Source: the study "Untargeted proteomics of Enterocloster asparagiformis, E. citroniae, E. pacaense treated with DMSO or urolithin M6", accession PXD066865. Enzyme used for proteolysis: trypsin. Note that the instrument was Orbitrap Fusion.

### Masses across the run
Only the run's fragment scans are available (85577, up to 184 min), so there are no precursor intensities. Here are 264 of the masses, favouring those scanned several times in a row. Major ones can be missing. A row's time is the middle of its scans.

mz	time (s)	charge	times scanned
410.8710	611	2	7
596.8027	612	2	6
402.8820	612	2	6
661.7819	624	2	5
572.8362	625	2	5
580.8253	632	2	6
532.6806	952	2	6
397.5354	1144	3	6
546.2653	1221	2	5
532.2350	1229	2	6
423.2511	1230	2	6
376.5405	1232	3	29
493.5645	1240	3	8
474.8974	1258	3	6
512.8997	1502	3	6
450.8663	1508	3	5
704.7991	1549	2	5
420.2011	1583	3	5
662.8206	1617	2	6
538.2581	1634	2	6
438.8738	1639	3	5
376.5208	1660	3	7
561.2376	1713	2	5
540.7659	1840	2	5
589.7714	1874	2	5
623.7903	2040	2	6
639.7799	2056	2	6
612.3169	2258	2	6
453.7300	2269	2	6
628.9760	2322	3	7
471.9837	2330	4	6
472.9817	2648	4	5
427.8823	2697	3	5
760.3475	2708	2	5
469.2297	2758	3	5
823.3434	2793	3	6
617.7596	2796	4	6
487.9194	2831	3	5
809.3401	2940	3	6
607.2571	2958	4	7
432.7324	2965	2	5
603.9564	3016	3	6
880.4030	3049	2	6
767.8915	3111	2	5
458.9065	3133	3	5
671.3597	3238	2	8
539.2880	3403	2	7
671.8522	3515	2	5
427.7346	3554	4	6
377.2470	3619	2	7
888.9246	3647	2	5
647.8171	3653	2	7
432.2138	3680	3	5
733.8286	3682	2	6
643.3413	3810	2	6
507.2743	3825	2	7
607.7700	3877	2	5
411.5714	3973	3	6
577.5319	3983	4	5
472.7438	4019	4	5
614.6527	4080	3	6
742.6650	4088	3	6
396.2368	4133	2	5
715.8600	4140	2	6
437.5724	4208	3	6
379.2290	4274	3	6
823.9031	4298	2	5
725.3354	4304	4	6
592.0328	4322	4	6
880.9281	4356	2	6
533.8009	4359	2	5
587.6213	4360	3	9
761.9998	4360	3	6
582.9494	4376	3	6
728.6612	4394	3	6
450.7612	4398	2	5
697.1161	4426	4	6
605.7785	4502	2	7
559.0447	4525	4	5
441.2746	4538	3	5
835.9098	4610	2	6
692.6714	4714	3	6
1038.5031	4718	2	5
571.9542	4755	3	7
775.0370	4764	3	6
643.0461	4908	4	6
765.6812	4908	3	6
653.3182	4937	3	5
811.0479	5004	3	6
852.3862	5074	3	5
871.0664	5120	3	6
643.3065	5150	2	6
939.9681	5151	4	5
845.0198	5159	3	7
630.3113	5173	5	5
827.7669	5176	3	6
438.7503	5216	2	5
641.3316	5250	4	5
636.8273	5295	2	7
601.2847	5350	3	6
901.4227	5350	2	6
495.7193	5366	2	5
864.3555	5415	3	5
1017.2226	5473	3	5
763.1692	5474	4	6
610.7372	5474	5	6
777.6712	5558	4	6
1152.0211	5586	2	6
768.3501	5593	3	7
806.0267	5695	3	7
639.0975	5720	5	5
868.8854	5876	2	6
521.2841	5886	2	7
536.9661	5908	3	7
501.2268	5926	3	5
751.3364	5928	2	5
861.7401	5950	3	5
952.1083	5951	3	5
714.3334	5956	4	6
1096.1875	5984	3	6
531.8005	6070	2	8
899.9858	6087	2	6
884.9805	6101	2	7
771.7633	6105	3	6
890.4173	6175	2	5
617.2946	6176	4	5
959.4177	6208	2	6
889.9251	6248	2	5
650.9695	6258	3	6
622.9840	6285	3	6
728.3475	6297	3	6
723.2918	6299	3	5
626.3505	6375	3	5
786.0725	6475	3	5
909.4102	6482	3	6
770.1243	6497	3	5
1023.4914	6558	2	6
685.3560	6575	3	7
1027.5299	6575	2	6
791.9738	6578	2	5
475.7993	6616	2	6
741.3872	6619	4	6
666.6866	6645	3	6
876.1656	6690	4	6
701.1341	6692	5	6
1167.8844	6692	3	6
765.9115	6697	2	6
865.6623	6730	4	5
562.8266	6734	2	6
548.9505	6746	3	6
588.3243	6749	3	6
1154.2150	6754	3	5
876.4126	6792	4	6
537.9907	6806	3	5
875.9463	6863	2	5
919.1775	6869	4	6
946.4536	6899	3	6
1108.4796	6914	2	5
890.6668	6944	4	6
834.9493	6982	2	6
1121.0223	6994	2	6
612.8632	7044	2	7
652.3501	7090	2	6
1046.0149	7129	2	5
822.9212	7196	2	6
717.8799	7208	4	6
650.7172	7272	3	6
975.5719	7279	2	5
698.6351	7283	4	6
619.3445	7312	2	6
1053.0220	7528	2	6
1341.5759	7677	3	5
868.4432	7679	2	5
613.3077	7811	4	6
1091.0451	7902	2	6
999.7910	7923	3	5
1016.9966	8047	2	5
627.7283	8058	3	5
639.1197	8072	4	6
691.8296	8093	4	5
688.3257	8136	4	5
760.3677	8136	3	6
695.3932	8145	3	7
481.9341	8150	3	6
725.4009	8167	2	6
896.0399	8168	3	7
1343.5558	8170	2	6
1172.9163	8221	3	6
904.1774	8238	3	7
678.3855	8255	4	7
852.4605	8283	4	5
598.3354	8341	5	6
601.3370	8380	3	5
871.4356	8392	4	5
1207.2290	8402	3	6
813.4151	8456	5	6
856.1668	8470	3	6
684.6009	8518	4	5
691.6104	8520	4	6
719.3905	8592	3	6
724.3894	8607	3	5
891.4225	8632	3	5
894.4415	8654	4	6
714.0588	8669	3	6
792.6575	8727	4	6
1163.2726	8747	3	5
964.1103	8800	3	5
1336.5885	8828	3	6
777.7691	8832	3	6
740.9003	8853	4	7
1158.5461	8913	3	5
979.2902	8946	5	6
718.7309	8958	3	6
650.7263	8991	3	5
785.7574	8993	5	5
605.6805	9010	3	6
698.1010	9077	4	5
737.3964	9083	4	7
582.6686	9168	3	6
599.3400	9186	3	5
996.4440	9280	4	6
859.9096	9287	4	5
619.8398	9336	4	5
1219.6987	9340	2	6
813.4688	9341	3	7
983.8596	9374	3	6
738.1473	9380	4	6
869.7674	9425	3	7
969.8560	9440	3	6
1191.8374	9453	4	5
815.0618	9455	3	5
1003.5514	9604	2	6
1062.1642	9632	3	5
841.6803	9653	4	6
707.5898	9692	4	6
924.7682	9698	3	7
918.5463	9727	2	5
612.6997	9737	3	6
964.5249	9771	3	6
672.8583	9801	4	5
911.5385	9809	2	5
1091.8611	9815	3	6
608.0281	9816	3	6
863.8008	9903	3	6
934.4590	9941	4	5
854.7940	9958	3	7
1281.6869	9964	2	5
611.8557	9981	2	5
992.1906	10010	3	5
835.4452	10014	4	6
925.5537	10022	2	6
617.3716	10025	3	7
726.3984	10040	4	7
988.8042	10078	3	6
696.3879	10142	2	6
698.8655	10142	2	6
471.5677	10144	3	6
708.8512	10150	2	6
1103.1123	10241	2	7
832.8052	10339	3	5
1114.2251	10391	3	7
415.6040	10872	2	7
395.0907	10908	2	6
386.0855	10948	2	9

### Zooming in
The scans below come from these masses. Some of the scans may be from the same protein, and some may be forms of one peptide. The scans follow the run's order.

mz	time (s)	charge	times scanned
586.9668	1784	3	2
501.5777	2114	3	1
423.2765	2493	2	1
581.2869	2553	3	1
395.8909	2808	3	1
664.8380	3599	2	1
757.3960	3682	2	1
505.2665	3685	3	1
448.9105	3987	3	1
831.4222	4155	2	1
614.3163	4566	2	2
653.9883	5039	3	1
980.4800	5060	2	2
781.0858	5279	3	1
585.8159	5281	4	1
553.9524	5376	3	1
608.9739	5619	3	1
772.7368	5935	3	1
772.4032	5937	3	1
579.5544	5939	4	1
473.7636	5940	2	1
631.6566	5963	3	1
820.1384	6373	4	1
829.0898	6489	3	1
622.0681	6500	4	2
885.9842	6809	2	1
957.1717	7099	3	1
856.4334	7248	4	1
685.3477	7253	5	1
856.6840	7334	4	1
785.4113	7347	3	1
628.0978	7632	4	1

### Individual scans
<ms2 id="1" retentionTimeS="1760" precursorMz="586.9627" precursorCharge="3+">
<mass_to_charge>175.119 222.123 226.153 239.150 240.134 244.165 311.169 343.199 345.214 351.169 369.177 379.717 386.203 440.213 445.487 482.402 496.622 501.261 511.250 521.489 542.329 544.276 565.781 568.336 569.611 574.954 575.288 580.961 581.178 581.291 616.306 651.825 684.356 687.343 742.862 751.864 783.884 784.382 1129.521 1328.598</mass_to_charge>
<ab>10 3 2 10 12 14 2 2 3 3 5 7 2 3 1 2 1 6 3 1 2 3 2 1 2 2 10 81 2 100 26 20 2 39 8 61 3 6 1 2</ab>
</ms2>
Best hit: QKEAATENENRVVDR (0.99)
Fragment annotation: prec-NH3 3+ (581.291), prec-H2O 3+ (580.961), y13 2+ (751.864), y12 2+ (687.343), y10 2+ (616.306), y11 2+ (651.825), b2-NH3 (240.134), b2-H2O (239.150), y1 (175.119), y13-H2O 2+ (742.862), y6 2+ (379.717), y8 2+ (501.261), b14-H2O 2+ iso1 (784.382), b3-NH3 (369.177), b14-H2O 2+ (783.884), y14 3+ (544.276), b5-NH3 (511.250), b4-NH3 (440.213), y9 2+ (565.781), b3 (386.203)

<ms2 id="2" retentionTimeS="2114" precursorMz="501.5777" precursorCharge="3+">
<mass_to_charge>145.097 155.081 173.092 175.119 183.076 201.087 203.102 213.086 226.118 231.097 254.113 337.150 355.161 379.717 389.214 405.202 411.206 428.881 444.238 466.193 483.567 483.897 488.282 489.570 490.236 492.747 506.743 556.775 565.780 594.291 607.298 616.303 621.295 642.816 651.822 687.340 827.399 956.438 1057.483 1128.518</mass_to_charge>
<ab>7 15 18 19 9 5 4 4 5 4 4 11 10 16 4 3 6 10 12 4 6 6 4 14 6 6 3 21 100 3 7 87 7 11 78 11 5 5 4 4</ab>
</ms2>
Relative to scan 1, the neutral mass is about 256.15 Da lighter. The peaks in common include that scan's y1, y6 2+, y9 2+, y10 2+, y11 2+ and y12 2+.
Best hit: EAATENENRVVDR (0.99)
Fragment annotation: y9 2+ (565.780), y10 2+ (616.303), y11 2+ (651.822), y9-H2O 2+ (556.775), y1 (175.119), a2 (173.092), y6 2+ (379.717), y7 2+ (444.238), y12 2+ (687.340), y11-H2O 2+ (642.816), b4-H2O (355.161), b2-H2O (183.076), b11 2+ (607.298), y8-NH3 2+ (492.747), y10 3+ (411.206), b2 (201.087), y3 (389.214), internal TE-CO (203.102), internal TE (231.097), b3-H2O (254.113), y4 (488.282), internal TE-H2O (213.086)

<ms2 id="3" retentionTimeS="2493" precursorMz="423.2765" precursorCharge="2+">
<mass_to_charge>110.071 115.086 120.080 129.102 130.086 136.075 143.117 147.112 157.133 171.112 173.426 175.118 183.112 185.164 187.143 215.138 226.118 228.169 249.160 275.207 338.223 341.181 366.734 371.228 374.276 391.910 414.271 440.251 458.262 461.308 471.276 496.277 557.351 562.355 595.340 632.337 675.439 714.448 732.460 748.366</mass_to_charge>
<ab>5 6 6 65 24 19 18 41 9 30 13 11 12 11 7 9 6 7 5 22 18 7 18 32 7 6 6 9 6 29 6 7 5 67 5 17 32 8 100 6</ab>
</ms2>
Best hit: LGLTSVKK (0.99)
Fragment annotation: y7 (732.460), y5 (562.355), y1-H2O (129.102), y1 (147.112), y6 (675.439), b2 (171.112), y4 (461.308), y1-NH3 (130.086), y2 (275.207), a2 (143.117), y6 2+ (338.223), y7 2+ (366.734), internal LT (215.138), y7-H2O (714.448), internal LT-CO (187.143), y3 (374.276), internal VK (228.169), prec-H2O 2+ (414.271)

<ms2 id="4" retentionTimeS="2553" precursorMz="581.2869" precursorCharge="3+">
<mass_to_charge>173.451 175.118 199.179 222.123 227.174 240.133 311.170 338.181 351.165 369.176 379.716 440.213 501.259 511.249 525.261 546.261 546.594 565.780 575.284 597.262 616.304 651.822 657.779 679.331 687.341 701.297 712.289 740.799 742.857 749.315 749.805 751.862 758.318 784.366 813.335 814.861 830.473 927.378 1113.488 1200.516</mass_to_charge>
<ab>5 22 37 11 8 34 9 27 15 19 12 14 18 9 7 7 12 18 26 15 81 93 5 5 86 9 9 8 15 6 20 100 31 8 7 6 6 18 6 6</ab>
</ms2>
Relative to scan 1, this peptide measures about 17.03 Da lighter. Shared peaks include that scan's y1, y6 2+, y8 2+, y9 2+, y10 2+, y11 2+, y12 2+ and y13 2+. Shifted by that mass: scan 1's b3 to 369.176.
Best hit: [Gln->pyro-Glu]-QKEAATENENRVVDR (0.99)
Fragment annotation: y13 2+ (751.862), y11 2+ (651.822), y12 2+ (687.341), y10 2+ (616.304), b2 (240.133), prec-H2O 3+ (575.284), y1 (175.118), b3 (369.176), y8 2+ (501.259), y9 2+ (565.780), b3-H2O (351.165), y13-H2O 2+ (742.857), b4 (440.213), y6 2+ (379.716), b2-H2O (222.123), b5 (511.249), b14 2+ (784.366)

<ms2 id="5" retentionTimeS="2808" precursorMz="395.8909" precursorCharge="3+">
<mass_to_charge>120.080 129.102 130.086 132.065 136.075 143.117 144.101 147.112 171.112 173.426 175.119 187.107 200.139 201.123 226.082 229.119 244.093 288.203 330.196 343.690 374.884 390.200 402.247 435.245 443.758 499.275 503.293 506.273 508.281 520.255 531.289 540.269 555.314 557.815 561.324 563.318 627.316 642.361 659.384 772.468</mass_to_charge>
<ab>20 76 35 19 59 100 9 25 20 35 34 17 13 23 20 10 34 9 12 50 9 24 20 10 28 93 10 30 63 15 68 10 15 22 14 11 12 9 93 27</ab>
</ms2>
Best hit: AVENIKENLR (0.99)
Fragment annotation: a2 (143.117), y8-H2O 2+ (499.275), y5 (659.384), y4 (531.289), y8 2+ (508.281), y1 (175.119), internal EN (244.093), b9 2+ (506.273), y7 2+ (443.758), y6 (772.468), internal VE-CO (201.123), y9 2+ (557.815), b2 (171.112), internal EN-H2O (226.082), y3 (402.247), y5 2+ (330.196), y7-NH3 2+ (435.245), internal VE (229.119), y5-NH3 (642.361), y2 (288.203)

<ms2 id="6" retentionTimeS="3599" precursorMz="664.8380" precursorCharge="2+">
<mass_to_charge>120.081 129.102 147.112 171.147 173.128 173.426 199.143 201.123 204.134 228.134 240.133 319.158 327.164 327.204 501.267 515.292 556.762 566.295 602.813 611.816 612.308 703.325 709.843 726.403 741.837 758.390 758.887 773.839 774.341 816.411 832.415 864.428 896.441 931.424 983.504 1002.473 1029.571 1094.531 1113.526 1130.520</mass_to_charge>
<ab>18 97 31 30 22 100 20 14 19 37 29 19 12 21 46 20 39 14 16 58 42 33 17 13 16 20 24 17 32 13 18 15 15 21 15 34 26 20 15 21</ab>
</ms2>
Best hit: VVQADLSDPEGAK (0.99)
Fragment annotation: y1-H2O (129.102), y5 (501.267), y11-H2O 2+ (556.762), y10 (1002.473), y7 (703.325), y1 (147.112), a2 (171.147), y9 (931.424), b3 (327.204), y11 (1130.520), b2 (199.143), y11-NH3 (1113.526), y2-NH3 (201.123), y8 (816.411)

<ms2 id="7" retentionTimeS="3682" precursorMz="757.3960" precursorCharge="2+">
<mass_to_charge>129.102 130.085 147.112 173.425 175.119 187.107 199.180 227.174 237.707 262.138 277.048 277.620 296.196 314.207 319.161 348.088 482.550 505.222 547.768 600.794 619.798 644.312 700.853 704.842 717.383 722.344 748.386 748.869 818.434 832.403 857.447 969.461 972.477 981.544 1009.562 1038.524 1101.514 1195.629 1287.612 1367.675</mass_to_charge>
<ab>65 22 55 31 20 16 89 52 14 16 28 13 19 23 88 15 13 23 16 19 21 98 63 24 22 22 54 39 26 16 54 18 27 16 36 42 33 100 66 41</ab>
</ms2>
Best hit: LLSVEDRPVADGDK (0.99)
Fragment annotation: b11 (1195.629), y12 2+ (644.312), a2 (199.180), y3 (319.161), y12 (1287.612), y1-H2O (129.102), y13 2+ (700.853), y1 (147.112), y8 (857.447), prec-H2O 2+ (748.386), b2 (227.174), b13 (1367.675), b9 (1009.562), y10 (1101.514), y9 (972.477), b3 (314.207), y5 (505.222), y1-NH3 (130.085), b3-H2O (296.196), y11 2+ (600.794), internal SV (187.107), y2 (262.138)

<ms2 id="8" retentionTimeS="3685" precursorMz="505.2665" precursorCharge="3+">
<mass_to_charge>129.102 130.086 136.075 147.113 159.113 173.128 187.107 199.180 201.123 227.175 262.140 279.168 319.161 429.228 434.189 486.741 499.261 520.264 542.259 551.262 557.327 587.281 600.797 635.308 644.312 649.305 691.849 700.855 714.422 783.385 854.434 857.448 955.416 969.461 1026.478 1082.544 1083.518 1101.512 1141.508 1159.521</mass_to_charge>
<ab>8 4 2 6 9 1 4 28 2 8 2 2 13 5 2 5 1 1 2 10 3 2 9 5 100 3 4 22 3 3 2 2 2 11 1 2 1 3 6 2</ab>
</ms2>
Same neutral mass as scan 7, at another charge and at about the same time. Shared peaks include scan 7's y1, y2, y3, y8, y10, y11 2+, y12 2+ and y13 2+.
Best hit: LLSVEDRPVADGDK (0.99)
Fragment annotation: y12 2+ (644.312), a2 (199.180), y13 2+ (700.855), y3 (319.161), y10 2+ (551.262), y11 2+ (600.797), internal SV-CO (159.113), b2 (227.175), y1-H2O (129.102), y1 (147.113), y9 2+ (486.741), y12-H2O 2+ (635.308), y8 2+ (429.228), y13-H2O 2+ (691.849), y1-NH3 (130.086), internal SV (187.107), y10 (1101.512), internal LS (201.123), y10-H2O 2+ (542.259), y8 (857.448), y4 (434.189), y2 (262.140), internal LS-CO (173.128), prec-H2O 3+ (499.261)

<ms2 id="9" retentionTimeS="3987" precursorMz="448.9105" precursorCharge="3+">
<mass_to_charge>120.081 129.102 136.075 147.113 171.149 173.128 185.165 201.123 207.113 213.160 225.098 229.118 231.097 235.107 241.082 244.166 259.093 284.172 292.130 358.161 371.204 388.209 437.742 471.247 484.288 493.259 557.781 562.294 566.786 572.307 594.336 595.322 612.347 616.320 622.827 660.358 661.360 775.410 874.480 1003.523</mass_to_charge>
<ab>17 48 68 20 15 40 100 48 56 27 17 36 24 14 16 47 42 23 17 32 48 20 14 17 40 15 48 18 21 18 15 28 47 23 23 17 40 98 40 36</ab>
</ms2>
Best hit: IVEEVYQISHK (0.99)
Fragment annotation: a2 (185.165), y6 (775.410), imm(Y) (136.075), internal IS (201.123), y1-H2O (129.102), y3 (371.204), y9-H2O 2+ (557.781), y5 (612.347), internal EE (259.093), y7 (874.480), internal IS-CO (173.128), y4 (484.288), y8 (1003.523), internal VE (229.118), internal VEE (358.161), y5-NH3 (595.322), b2 (213.160), internal EE-CO (231.097), y10 2+ (616.320), y2 (284.172), y9 2+ (566.786), y6 2+ (388.209), y1 (147.113), b4 (471.247), internal YQ (292.130), internal SH (225.098), internal EE-H2O (241.082), y5-H2O (594.336), y8-H2O 2+ (493.259), y7 2+ (437.742)

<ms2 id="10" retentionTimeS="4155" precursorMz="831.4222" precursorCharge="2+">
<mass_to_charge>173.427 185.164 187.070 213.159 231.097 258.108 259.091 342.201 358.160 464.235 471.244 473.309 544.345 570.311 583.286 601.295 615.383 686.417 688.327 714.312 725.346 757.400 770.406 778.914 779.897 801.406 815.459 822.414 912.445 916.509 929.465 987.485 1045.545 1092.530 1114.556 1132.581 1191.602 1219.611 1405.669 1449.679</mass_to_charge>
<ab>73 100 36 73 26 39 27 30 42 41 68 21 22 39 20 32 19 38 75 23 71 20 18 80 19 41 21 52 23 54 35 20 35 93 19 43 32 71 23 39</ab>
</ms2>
Relative to scan 9, the neutral mass is about 317.12 Da heavier. Recurring here: that scan's b2 and b4. Shifted by that mass: that scan's y1 to 464.235 (y4 here), y2 to 601.295 (y5 here), y3 to 688.327 (y6 here), y4 to 801.406 (y7 here), y5 to 929.465 (y8 here).
Best hit: IVEEVYQISHKTES (0.99)
Fragment annotation: a2 (185.164), y9 (1092.530), y6 (688.327), b2 (213.159), y12 2+ (725.346), b4 (471.244), prec-H2O 2+ (822.414), internal VEE (358.160), y7 (801.406), y4 (464.235), b5 (570.311), y12 (1449.679), y8 (929.465), y5 (601.295), y10 (1191.602), b3 (342.201), internal EE (259.091), internal TE (231.097), y8-NH3 (912.445), y5-H2O (583.286)

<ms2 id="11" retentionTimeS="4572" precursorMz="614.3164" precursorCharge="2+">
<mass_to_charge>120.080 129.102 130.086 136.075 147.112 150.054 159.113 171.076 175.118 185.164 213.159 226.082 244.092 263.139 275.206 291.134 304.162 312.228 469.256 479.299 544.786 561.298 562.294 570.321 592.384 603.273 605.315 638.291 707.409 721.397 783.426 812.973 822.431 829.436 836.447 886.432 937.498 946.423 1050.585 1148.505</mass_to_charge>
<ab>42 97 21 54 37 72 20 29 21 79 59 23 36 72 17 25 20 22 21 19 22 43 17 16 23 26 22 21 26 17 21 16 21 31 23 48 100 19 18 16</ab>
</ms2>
Best hit: unknown

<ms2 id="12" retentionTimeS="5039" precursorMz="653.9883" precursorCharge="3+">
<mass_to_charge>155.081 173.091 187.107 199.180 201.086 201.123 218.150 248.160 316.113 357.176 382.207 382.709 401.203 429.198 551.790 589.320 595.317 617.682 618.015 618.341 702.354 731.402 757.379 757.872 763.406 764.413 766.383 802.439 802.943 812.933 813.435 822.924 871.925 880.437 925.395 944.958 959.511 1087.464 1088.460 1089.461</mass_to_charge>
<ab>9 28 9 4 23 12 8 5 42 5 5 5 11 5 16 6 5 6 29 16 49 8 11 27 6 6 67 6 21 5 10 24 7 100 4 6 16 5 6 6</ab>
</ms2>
Best hit: AEDIQVSDERLDEELAK (0.99)
Fragment annotation: y15 2+ (880.437), y13 2+ (766.383), y12 2+ (702.354), b3 (316.113), a2 (173.091), y13-NH3 2+ (757.872), y14 2+ (822.924), b2 (201.086), y9 2+ (551.790), y2-NH3 (201.123), a4 (401.203), y13-H2O 2+ (757.379), internal VS (187.107), y2 (218.150), y15-NH3 2+ (871.925), y16 2+ (944.958), y5 (589.320), b4 (429.198), internal DIQ (357.176)

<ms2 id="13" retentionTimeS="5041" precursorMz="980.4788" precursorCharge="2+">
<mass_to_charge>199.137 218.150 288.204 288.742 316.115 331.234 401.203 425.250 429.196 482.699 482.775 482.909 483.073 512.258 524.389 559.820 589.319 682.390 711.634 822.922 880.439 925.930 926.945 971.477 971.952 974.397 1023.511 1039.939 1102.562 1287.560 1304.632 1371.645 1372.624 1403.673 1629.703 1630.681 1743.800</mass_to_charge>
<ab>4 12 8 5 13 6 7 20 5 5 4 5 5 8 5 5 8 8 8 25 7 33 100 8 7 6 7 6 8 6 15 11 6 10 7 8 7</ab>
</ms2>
The same neutral mass as scan 12, at another charge and at about the same time. The peaks in common include scan 12's b3, b4, y2, y5, y14 2+ and y15 2+.
Best hit: AEDIQVSDERLDEELAK (0.99)
Fragment annotation: y14 2+ (822.922), y11 (1304.632), b3 (316.115), y2 (218.150), b12 (1371.645), y9 (1102.562), prec-H2O 2+ (971.477), y5 (589.319), y15 2+ (880.439), prec-NH3 2+ (971.952), b14 (1629.703), a4 (401.203), y3 (331.234), b4 (429.196)

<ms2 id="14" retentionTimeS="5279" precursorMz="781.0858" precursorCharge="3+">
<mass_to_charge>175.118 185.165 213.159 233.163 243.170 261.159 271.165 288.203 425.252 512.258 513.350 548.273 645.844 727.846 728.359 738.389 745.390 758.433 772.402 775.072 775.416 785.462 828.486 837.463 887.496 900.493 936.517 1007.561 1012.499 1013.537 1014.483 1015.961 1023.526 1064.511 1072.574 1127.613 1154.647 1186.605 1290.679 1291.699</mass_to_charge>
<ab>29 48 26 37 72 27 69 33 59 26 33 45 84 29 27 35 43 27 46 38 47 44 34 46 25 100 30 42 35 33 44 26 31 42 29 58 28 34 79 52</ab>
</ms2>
Best hit: ARPQVADVVAFNGQDKNELLR picked at isotope +1 (0.90)
Fragment annotation: b8 (837.463), b10 (1007.561), prec-NH3 3+ (775.072), b7 (738.389), y10 (1186.605), y2 (288.203), b9 (936.517), y1 (175.118), y9 (1072.574), b11 (1154.647), y7 (887.496)

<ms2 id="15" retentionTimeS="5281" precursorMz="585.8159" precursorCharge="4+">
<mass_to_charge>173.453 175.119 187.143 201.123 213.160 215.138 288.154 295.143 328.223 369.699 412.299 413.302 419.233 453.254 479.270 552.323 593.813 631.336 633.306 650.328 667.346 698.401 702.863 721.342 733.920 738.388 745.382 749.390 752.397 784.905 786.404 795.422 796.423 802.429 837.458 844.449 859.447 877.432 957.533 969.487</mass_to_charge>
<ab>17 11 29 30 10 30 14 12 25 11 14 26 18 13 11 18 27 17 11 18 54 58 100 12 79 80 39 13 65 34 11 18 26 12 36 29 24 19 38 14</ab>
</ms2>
Best hit: ARPQVADVVAFNGQDKNELLR (0.99)
Fragment annotation: y12 2+ (702.863), b7 (738.388), y13 2+ (752.397), y11 2+ (667.346), b8 (837.458), y10 2+ (593.813), y15 2+ (859.447), b5 (552.323), b8 2+ (419.233), b4 (453.254), b7 2+ (369.699), y1 (175.119)

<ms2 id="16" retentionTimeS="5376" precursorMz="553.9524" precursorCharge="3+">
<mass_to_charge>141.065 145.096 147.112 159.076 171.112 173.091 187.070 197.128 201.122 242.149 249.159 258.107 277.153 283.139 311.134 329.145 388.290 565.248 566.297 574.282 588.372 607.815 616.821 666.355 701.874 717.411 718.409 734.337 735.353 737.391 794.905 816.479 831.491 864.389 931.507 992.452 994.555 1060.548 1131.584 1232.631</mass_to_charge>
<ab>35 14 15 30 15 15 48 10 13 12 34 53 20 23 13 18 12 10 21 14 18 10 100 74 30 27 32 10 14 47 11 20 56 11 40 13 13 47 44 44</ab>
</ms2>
Best hit: ADAAVTAEDVEAELKK (0.99)
Fragment annotation: y11 2+ (616.821), y12 2+ (666.355), b3 (258.107), b2 (187.070), y9 (1060.548), y14 2+ (737.391), y11 (1232.631), y10 (1131.584), y8 (931.507), y13 2+ (701.874), a2 (159.076), y6 (717.411), y10 2+ (566.297), y7 (816.479), b4 (329.145), y5 (588.372), y1 (147.112), internal AV (171.112), internal TA (173.091), internal TA-CO (145.096), b4-H2O (311.134), internal VT (201.122), internal AAV (242.149), y3 (388.290), y15 2+ (794.905), y11-H2O 2+ (607.815)

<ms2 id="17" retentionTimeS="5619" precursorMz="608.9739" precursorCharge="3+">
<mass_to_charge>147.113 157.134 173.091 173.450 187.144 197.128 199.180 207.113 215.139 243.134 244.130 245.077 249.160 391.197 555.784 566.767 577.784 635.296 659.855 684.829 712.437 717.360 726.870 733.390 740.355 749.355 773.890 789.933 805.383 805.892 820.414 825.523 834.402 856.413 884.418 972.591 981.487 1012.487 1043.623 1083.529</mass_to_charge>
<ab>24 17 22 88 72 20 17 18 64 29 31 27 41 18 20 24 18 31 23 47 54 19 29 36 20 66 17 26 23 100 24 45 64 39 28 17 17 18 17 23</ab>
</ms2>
Best hit: LTIEVDAAQFEDAM[Oxidation]KK (0.99)
Fragment annotation: y14 2+ (805.892), a2 (187.144), y13 2+ (749.355), b2 (215.139), y12 2+ (684.829), y15 2+ (856.413), y11 2+ (635.296), internal IE (243.134), y7 (884.418), internal ED (245.077), y1 (147.113), y9 (1083.529), y13-H2O 2+ (740.355), b2-H2O (197.128), y8 (1012.487), y10 2+ (577.784), y14-CH4SO 2+ (773.890)
Probably mixed in: TAAFIAANPVLK/2 at m/z 608.36, with b2 (173.091), b3 (244.130), b4 (391.197), y7 (712.437), y8 (825.523), y9 (972.591), y10 (1043.623)

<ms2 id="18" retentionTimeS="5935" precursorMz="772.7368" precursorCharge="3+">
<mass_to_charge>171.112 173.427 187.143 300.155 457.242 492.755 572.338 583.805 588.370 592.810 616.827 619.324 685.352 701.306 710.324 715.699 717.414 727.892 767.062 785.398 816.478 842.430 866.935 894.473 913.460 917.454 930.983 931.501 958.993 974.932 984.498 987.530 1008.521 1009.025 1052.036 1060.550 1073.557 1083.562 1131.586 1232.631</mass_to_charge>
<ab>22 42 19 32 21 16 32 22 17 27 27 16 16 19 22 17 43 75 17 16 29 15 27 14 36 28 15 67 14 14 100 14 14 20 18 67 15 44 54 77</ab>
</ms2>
Best hit: GIEVEKADAAVTAEDVEAELKK picked at isotope +1 (0.99)
Fragment annotation: b10 (984.498), y11 (1232.631), y9 (1060.550), y8 (931.501), y10 (1131.586), b11 (1083.562), y6 (717.414), b9 (913.460), b3 (300.155), y7 (816.478), y11 2+ (616.827), b12 2+ (592.810), b2 (171.112), b12-H2O 2+ (583.805), b9 2+ (457.242), y19 2+ iso1 (1009.025), y5 (588.370), y20 3+ (715.699), b10 2+ (492.755), b13-H2O 2+ (619.324), b8 (842.430), y19 2+ (1008.521), y17 2+ (894.473), y18 2+ (958.993)

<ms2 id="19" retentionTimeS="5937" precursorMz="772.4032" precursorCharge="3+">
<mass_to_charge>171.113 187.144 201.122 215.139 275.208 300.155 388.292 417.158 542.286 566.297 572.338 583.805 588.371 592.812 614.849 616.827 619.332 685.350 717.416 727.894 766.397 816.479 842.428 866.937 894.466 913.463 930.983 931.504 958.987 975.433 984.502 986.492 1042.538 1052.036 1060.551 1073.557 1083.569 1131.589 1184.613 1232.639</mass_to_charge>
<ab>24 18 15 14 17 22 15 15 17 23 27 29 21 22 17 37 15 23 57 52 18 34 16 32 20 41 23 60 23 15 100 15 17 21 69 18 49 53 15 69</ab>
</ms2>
Compared with scan 16, the neutral mass is about 655.35 Da heavier. Recurring here: scan 16's y6, y7, y8, y9, y10, y10 2+, y11 and y11 2+. Shifted by that mass: that scan's b2 to 842.428 (b8 here), b3 to 913.463 (b9 here), b4 to 984.502 (b10 here).
Best hit: GIEVEKADAAVTAEDVEAELKK (0.99)
Fragment annotation: b10 (984.502), y11 (1232.639), y9 (1060.551), y8 (931.504), y6 (717.416), y10 (1131.589), b11 (1083.569), b9 (913.463), y11 2+ (616.827), y7 (816.479), b12-H2O 2+ (583.805), b2 (171.113), y10 2+ (566.297), y18 2+ (958.987), b3 (300.155), b12 2+ (592.812), y5 (588.371), y17 2+ (894.466), prec-H2O 3+ (766.397), y2 (275.208), y9-H2O (1042.538), b11 2+ (542.286), b8 (842.428), y3 (388.292), internal VT (201.122), internal TAED (417.158), b12 (1184.613), b13-H2O 2+ (619.332)

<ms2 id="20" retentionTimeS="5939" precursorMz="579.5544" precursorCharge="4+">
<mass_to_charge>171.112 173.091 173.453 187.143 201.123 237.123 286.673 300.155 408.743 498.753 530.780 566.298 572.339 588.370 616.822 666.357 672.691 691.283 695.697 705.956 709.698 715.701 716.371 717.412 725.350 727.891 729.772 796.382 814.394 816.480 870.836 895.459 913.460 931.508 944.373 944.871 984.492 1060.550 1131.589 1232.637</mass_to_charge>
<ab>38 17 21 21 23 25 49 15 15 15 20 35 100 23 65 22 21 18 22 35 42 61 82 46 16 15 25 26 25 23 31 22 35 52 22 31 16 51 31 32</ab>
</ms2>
Same neutral mass as scan 19, in a different charge state and at about the same time. Recurring here: that scan's y6, y7, y8, y9, y10, y10 2+, y11 and y11 2+.
Best hit: GIEVEKADAAVTAEDVEAELKK (0.99)
Fragment annotation: y11 2+ (616.822), y20 3+ (715.701), y8 (931.508), y9 (1060.550), y6 (717.412), b2 (171.112), y10 2+ (566.298), b9 (913.460), y11 (1232.637), y10 (1131.589), internal VT (201.123), y5 (588.370), y7 (816.480), y12 2+ (666.357), b9-H2O (895.459), y19 3+ (672.691), y9 2+ (530.780), internal TA (173.091), b10 (984.492), b3 (300.155), y7 2+ (408.743)

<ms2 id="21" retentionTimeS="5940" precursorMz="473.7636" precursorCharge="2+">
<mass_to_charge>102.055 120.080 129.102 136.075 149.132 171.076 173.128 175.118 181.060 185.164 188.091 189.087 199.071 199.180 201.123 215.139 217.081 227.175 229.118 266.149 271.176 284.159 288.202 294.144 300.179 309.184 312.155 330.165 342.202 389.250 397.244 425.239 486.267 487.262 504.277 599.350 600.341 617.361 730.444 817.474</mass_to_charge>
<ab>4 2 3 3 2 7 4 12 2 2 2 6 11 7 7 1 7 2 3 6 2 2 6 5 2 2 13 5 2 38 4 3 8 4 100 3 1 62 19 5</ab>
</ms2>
Best hit: ESLLDTLR (0.99)
Fragment annotation: y4 (504.277), y5 (617.361), y3 (389.250), y6 (730.444), b3-H2O (312.155), y1 (175.118), b2-H2O (199.071), y4-H2O (486.267), b2 (217.081), internal SL (201.123), internal LL-CO (199.180), a2 (189.087), y2 (288.202), y7 (817.474), b3 (330.165), a1 (102.055), internal SL-CO (173.128), internal LD (229.118), y5-H2O (599.350), b4-H2O (425.239), internal LL (227.175), y5 2+ (309.184), internal LLD (342.202), y5-H2O 2+ (300.179), y2-NH3 (271.176), internal TL (215.139)

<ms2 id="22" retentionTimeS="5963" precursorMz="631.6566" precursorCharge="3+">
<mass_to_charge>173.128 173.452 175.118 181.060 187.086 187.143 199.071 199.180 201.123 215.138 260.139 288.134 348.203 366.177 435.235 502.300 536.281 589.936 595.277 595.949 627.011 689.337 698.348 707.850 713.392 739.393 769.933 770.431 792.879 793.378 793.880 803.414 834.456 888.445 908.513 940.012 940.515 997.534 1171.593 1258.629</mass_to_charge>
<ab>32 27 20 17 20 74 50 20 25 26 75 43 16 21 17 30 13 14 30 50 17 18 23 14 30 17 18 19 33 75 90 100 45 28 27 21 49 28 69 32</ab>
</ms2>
Best hit: VDYIVAHGIATYVGEER picked at isotope +1 (0.25); NLGAEDIRQSVDEYRK (0.10)
More than one peptide fits the precursor and some of the fragments.
Fragment annotation for the first candidate: y16-NH3 2+ (888.445), y1 (175.118)

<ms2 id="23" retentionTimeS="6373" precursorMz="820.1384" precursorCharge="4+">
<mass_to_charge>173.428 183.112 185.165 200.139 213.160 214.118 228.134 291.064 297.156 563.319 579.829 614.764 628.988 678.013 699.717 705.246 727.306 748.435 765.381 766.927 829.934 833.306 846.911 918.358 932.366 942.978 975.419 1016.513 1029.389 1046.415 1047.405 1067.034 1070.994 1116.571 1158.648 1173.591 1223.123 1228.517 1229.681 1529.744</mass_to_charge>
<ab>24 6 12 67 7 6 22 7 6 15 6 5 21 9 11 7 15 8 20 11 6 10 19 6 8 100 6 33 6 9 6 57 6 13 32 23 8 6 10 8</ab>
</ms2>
Best hit: NIGEEC[+58.0055]EVNVTFPEEYHAPELAGKPATFK (0.90)
Fragment annotation: y17 2+ (942.978), a2 (200.139), y19 2+ (1067.034), y18 2+ (1016.513), y11 (1158.648), y21 2+ (1173.591), b2 (228.134), y17 3+ (628.988), internal PEEYHA (727.306), y5 (563.319), y20 2+ (1116.571), y12 (1229.681), y18 3+ (678.013), b9 (1046.415), y22 2+ (1223.123), y7 (748.435), b8 (932.366), internal EC[+58.0055] (291.064), internal VN (214.118), y11 2+ (579.829), b11-H2O (1228.517), b9-NH3 (1029.389), y15 2+ (829.934)

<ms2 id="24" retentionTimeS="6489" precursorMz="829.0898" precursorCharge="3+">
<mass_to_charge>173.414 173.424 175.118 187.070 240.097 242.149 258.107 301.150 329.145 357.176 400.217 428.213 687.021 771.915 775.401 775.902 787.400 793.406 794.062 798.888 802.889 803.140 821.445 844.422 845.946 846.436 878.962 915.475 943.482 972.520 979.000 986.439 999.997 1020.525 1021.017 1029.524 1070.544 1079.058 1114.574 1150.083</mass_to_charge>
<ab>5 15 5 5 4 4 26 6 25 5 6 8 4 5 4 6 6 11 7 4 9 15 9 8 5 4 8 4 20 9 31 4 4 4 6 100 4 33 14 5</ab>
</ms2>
Compared with scan 16, the neutral mass is about 825.41 Da heavier. Shared peaks include that scan's b2, b3 and b4. Shifted by that mass, divided by the ion's charge: scan 16's y1 to 972.520 (y8 here), y10 2+ to 979.000 (y17 2+ here), y11 2+ to 1029.524 (y18 2+ here), y12 2+ to 1079.058 (y19 2+ here), y13 2+ to 1114.574 (y20 2+ here).
Best hit: ADAAVTAEDVEAELKKVQEQNAR (0.99)
Fragment annotation: y18 2+ (1029.524), y19 2+ (1079.058), y17 2+ (979.000), b3 (258.107), b4 (329.145), y16 2+ (943.482), y20 2+ (1114.574), y8 (972.520), y14 2+ (821.445), b5 (428.213), y15 2+ (878.962), y7 (844.422), a5 (400.217), y18-NH3 2+ (1021.017), a4 (301.150), b2 (187.070), y1 (175.118), internal VQE (357.176), y13 2+ (771.915), y19-NH3 2+ (1070.544), internal AAV (242.149), y18-H2O 2+ (1020.525), b3-H2O (240.097)

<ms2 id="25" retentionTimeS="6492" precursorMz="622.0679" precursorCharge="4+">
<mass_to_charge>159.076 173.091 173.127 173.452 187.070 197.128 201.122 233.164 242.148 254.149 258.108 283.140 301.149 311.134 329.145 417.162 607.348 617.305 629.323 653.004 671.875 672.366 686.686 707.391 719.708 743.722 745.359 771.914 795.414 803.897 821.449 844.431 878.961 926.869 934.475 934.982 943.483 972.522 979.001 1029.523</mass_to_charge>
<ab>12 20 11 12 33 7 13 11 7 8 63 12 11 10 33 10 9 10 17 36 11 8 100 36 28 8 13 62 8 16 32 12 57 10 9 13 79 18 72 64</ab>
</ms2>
Same neutral mass as scan 24, at another charge and at about the same time. Shared peaks include scan 24's y7, y8, y13 2+, y14 2+, y15 2+, y16 2+, y17 2+ and y18 2+.
Best hit: ADAAVTAEDVEAELKKVQEQNAR (0.99)
Fragment annotation: y18 3+ (686.686), y16 2+ (943.483), y17 2+ (979.001), y18 2+ (1029.523), b3 (258.108), y13 2+ (771.914), y15 2+ (878.961), y12 2+ (707.391), y17 3+ (653.004), b4 (329.145), b2 (187.070), y14 2+ (821.449), y19 3+ (719.708), internal TA (173.091), y8 (972.522), y16 3+ (629.323), internal VT (201.122), b18 2+ (934.982), y6 (745.359), y7 (844.431), a2 (159.076), internal VT-CO (173.127), y11 2+ (671.875), a4 (301.149), internal TAED (417.162), y5 (617.305), b4-H2O (311.134), y16-H2O 2+ (934.475), y10 2+ (607.348), internal AAV (242.148)

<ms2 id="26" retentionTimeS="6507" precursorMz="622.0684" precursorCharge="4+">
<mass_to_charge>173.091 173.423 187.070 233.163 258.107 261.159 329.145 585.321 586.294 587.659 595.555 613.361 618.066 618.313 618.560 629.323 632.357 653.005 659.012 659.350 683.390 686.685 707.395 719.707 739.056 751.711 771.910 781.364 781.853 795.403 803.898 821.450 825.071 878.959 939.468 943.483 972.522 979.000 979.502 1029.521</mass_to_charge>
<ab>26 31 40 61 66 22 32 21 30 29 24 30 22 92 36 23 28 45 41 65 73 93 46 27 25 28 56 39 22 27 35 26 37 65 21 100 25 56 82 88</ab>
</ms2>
Same precursor as scan 25 and at about the same time. Shared peaks include scan 25's y15 2+, y16 2+, y16 3+, y17 2+, y17 3+, y18 2+, y18 3+ and y19 3+.
Best hit: ADAAVTAEDVEAELKKVQEQNAR (0.99)
Fragment annotation: y16 2+ (943.483), y18 3+ (686.685), y18 2+ (1029.521), y17 2+ iso1 (979.502), b3 (258.107), y15 2+ (878.959), y17 2+ (979.000), y13 2+ (771.910), y12 2+ (707.395), y17 3+ (653.005), b2 (187.070), b4 (329.145), y19 3+ (719.707), internal TA (173.091), y14 2+ (821.450), y8 (972.522), y16 3+ (629.323)

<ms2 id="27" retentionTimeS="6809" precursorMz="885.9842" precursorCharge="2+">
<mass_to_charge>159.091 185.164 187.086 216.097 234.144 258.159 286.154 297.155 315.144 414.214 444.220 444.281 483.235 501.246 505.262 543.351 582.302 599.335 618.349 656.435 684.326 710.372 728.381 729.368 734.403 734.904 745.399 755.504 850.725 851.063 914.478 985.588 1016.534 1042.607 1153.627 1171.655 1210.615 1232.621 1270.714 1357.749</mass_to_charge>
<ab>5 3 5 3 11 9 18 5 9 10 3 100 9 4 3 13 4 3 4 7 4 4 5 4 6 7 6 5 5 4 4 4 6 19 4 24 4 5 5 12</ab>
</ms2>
Best hit: VWQSVEGTEVLVPLSK (0.99)
Fragment annotation: y4 (444.281), y11 (1171.655), y10 (1042.607), b2 (286.154), y5 (543.351), y13 (1357.749), y2 (234.144), b3 (414.214), b4-H2O (483.235), a2 (258.159), internal WQ (315.144), y14-NH3 2+ (734.904), y6 (656.435), y14-H2O 2+ (734.403), imm(W) (159.091), y12 (1270.714), y7 (755.504), y9 (985.588), b5-H2O (582.302), b6 (729.368), b4 (501.246), y11-H2O (1153.627), b11-H2O (1210.615), internal QS (216.097)

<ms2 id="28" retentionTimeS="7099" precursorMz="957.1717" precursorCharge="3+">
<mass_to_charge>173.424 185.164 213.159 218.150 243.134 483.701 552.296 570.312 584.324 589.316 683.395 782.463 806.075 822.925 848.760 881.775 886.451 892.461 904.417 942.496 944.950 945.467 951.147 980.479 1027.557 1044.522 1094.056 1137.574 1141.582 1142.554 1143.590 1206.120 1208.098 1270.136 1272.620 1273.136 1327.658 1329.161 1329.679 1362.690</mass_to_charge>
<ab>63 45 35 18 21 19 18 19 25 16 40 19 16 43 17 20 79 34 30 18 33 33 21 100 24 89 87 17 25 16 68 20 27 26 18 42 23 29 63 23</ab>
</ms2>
Relative to scan 12, this peptide measures about 909.55 Da heavier. The peaks in common include that scan's y2, y5, y14 2+ and y16 2+.
Best hit: LVLEEVVKAEDIQVSDERLDEELAK (0.99)
Fragment annotation: y17 2+ (980.479), y18 2+ (1044.522), y19 2+ (1094.056), y23 3+ (886.451), y20 2+ (1143.590), a2 (185.164), y14 2+ (822.925), b6 (683.395), b2 (213.159), y16 2+ (944.950), y23 2+ (1329.161), y21 2+ (1208.098), b22 2+ (1270.136), b5 (584.324), internal LE (243.134), b7 (782.463), y2 (218.150), y22 2+ (1272.620), y22 3+ (848.760), y5 (589.316)

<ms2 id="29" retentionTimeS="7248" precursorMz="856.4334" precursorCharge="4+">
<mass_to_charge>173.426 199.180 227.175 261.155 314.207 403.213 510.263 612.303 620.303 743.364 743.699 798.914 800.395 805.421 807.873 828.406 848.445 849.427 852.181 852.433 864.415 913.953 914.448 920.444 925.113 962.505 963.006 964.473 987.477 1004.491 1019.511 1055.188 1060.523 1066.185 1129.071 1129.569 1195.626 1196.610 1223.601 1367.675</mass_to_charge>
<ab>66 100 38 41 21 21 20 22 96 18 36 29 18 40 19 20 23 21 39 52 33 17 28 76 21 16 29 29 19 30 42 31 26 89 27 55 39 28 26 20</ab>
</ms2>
Compared with scan 7, the neutral mass is about 1908.93 Da heavier. Recurring here: that scan's b2, b3, b11 and b13.
Best hit: LLSVEDRPVADGDKTVIDFEGFVDGKPFDGGK (0.99)
Fragment annotation: a2 (199.180), y6 (620.303), y30 3+ (1066.185), y9 (920.444), b21 2+ iso1 (1129.569), prec-NH3 4+ iso1 (852.433), y10 (1019.511), y3 (261.155), y8 (805.421), b11 (1195.626), prec-NH3 4+ (852.181), b2 (227.175), y21 3+ iso1 (743.699), y16 2+ (864.415), b15 2+ (798.914), b18 2+ iso1 (963.006), y18 2+ (964.473), y17 2+ iso1 (914.448), b21 2+ (1129.071), y12 (1223.601), b16 2+ (848.445), y12 2+ (612.303), y8 2+ (403.213), b3 (314.207), b13 (1367.675), y10 2+ (510.263), y15 2+ (807.873), y21 3+ (743.364), y17 2+ (913.953), b18 2+ (962.505)

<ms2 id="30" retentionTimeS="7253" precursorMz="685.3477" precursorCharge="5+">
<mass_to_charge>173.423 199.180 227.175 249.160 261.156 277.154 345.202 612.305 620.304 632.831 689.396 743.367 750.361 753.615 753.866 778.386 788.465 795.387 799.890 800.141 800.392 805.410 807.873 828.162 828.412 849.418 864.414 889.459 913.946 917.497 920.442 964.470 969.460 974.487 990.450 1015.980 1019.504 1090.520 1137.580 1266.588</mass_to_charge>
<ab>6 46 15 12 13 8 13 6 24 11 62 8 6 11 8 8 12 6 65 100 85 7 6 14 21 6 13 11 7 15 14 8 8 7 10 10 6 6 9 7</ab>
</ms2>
Same neutral mass as scan 29, at another charge and at about the same time. The peaks in common include that scan's y9, y10, y12 2+, y15 2+, y16 2+, y17 2+, y18 2+ and y21 3+.
Best hit: LLSVEDRPVADGDKTVIDFEGFVDGKPFDGGK (0.90)
Fragment annotation: a2 (199.180), y6 (620.304), b2 (227.175), y9 (920.442), y16 2+ (864.414), y3 (261.156), y21 3+ (743.367), y18 2+ (964.470), y17 2+ (913.946), y8 (805.410), y12 2+ (612.305), y14 2+ (750.361), y15 2+ (807.873), y10 (1019.504)
Probably mixed in: YLPSGGAGTLGYEVPAAFGVK/3 at m/z 685.36, with b2 (277.154), y7 (689.396), y8 (788.465), b11 (974.487), b13 (1266.588)

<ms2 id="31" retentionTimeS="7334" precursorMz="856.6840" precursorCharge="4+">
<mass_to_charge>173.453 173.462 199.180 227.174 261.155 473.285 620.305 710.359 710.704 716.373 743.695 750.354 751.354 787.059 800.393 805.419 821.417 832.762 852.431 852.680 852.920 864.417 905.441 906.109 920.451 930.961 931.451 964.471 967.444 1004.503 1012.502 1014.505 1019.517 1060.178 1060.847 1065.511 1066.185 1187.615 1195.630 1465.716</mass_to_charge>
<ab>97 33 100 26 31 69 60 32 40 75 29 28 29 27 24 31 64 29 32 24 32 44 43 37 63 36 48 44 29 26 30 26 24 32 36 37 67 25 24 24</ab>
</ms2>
Best hit: LLSVEDRPVADGDKTVIDFEGFVDGKPFDGGK picked at isotope +1 (0.90)
Fragment annotation: a2 (199.180), y30 3+ (1066.185), y9 (920.451), y6 (620.305), y16 2+ (864.417), y18 2+ (964.471), y17-NH3 2+ (905.441), y8 (805.419), y3 (261.155), y14 2+ (750.354), b2 (227.174), y10 (1019.517), b11 (1195.630)

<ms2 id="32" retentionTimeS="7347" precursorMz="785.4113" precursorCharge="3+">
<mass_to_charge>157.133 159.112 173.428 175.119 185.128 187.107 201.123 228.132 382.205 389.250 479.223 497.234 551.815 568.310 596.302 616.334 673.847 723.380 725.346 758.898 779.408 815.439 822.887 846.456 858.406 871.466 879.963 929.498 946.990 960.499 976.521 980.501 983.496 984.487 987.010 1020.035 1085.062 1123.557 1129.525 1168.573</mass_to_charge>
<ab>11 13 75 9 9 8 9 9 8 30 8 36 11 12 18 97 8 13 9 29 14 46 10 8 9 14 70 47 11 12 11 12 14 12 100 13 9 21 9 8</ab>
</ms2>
Best hit: VN[Ammonia-loss]GKDVELAVDERESLLDTLR (0.70)
Fragment annotation: y17 2+ (987.010), y10 2+ (616.334), y15 2+ (879.963), y16 2+ (929.498), y14 2+ (815.439), b5 (497.234), y3 (389.250), y13 2+ (758.898), b11 (1123.557), b6 (596.302), b18 2+ (983.496), prec-H2O 3+ (779.408), y12 2+ (723.380), a6 (568.310), y9 2+ (551.815), internal LA-CO (157.133), internal LA (185.128), y1 (175.119), b7 (725.346), internal SL (201.123), y11 2+ (673.847), b4 (382.205), b5-H2O (479.223)

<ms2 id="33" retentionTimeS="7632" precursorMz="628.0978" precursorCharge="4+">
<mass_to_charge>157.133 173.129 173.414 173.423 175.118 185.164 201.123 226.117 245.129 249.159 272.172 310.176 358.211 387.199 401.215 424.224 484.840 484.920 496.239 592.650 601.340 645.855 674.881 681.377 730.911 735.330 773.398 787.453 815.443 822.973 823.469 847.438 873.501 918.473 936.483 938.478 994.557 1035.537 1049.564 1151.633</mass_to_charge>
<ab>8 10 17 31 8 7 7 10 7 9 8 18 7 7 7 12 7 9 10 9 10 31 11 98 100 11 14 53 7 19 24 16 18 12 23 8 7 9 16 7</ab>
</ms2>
Best hit: DKPFIYTALVAVRPEVTLGEYK (0.99)
Fragment annotation: y13 2+ (730.911), y12 2+ (681.377), y14 2+ (787.453), y11 2+ (645.855), y15 2+ iso1 (823.469), b8 (936.483), y15 2+ (822.973), y2 (310.176), y16 2+ (873.501), b9 (1049.564), b7-H2O (847.438), b7-H2O 2+ (424.224), b8-H2O (918.473), b5 (601.340), b2-H2O (226.117), y4 (496.239), internal VT-CO (173.129), y9 (1035.537), y8 (938.478), internal VT (201.123), internal PF (245.129), internal PFI (358.211)

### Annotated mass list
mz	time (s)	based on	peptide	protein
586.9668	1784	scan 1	QKEAATENENRVVDR	tig
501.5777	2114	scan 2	EAATENENRVVDR	tig
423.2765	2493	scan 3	LGLTSVKK	xdhC
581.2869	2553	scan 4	[Gln->pyro-Glu]-QKEAATENENRVVDR	tig
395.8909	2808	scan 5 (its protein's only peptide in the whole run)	AVENIKENLR	cysteine-S-conjugate beta-lyase (C0CXH2) (rests on one peptide)
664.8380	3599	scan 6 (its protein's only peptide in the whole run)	VVQADLSDPEGAK	Putative 3-oxoacyl-[acyl-carrier-protein] reductase (C0D4Y4) (rests on one peptide)
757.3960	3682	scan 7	LLSVEDRPVADGDK	tig
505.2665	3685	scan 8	LLSVEDRPVADGDK	tig
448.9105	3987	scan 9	IVEEVYQISHK	xdhC
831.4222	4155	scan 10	IVEEVYQISHKTES	xdhC
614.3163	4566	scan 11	unassigned	-
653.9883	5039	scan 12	AEDIQVSDERLDEELAK	tig
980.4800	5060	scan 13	AEDIQVSDERLDEELAK	tig
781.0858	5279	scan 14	ARPQVADVVAFNGQDKNELLR picked at isotope +1	Cd(2+)-exporting ATPase (A0AA41FCL3)
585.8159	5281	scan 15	ARPQVADVVAFNGQDKNELLR	Cd(2+)-exporting ATPase (A0AA41FCL3)
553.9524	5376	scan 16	ADAAVTAEDVEAELKK	tig
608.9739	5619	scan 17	LTIEVDAAQFEDAM[Oxidation]KK	tig
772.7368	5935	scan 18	GIEVEKADAAVTAEDVEAELKK picked at isotope +1	tig
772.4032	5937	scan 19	GIEVEKADAAVTAEDVEAELKK	tig
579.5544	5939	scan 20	GIEVEKADAAVTAEDVEAELKK	tig
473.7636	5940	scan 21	ESLLDTLR	xdhC
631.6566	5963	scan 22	VDYIVAHGIATYVGEER picked at isotope +1 (only a guess)	Cd(2+)-exporting ATPase (A0AA41FCL3), if the peptide is right
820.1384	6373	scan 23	NIGEEC[+58.0055]EVNVTFPEEYHAPELAGKPATFK	tig
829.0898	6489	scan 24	ADAAVTAEDVEAELKKVQEQNAR	tig
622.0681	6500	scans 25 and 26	ADAAVTAEDVEAELKKVQEQNAR	tig
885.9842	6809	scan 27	VWQSVEGTEVLVPLSK	Cd(2+)-exporting ATPase (A0AA41FCL3)
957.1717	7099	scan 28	LVLEEVVKAEDIQVSDERLDEELAK	tig
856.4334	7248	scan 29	LLSVEDRPVADGDKTVIDFEGFVDGKPFDGGK	tig
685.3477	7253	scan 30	LLSVEDRPVADGDKTVIDFEGFVDGKPFDGGK	tig
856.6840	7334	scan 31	LLSVEDRPVADGDKTVIDFEGFVDGKPFDGGK picked at isotope +1	tig
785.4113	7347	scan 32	VN[Ammonia-loss]GKDVELAVDERESLLDTLR (uncertain)	xdhC, if the peptide is right
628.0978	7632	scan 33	DKPFIYTALVAVRPEVTLGEYK	tig

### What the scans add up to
- Scans 1, 2, 4, 7, 8, 12, 13, 16, 17, 18, 19, 20, 23, 24, 25, 26, 28, 29, 30, 31 and 33: 12 peptides of Trigger factor (tig, A0ABV1DEL1, Enterocloster hominis). These scans cover residues 15-30, 101-183, 208-236, 280-294 and 360-384 of its 405 residues.
- Scans 3, 9, 10 and 21: 4 peptides of Xanthine dehydrogenase subunit XdhC (xdhC, A0ABV1D4K5, Enterocloster hominis). These scans cover residues 22-29, 32-39 and 151-164 of its 164 residues. Scan 32 may belong here too.
- Scans 14, 15 and 27: 2 peptides of Cd(2+)-exporting ATPase (GPL26_04010, A0AA41FCL3, Enterocloster citroniae). These scans cover residues 198-213 and 394-414 of its 691 residues. Scan 22 may belong here too.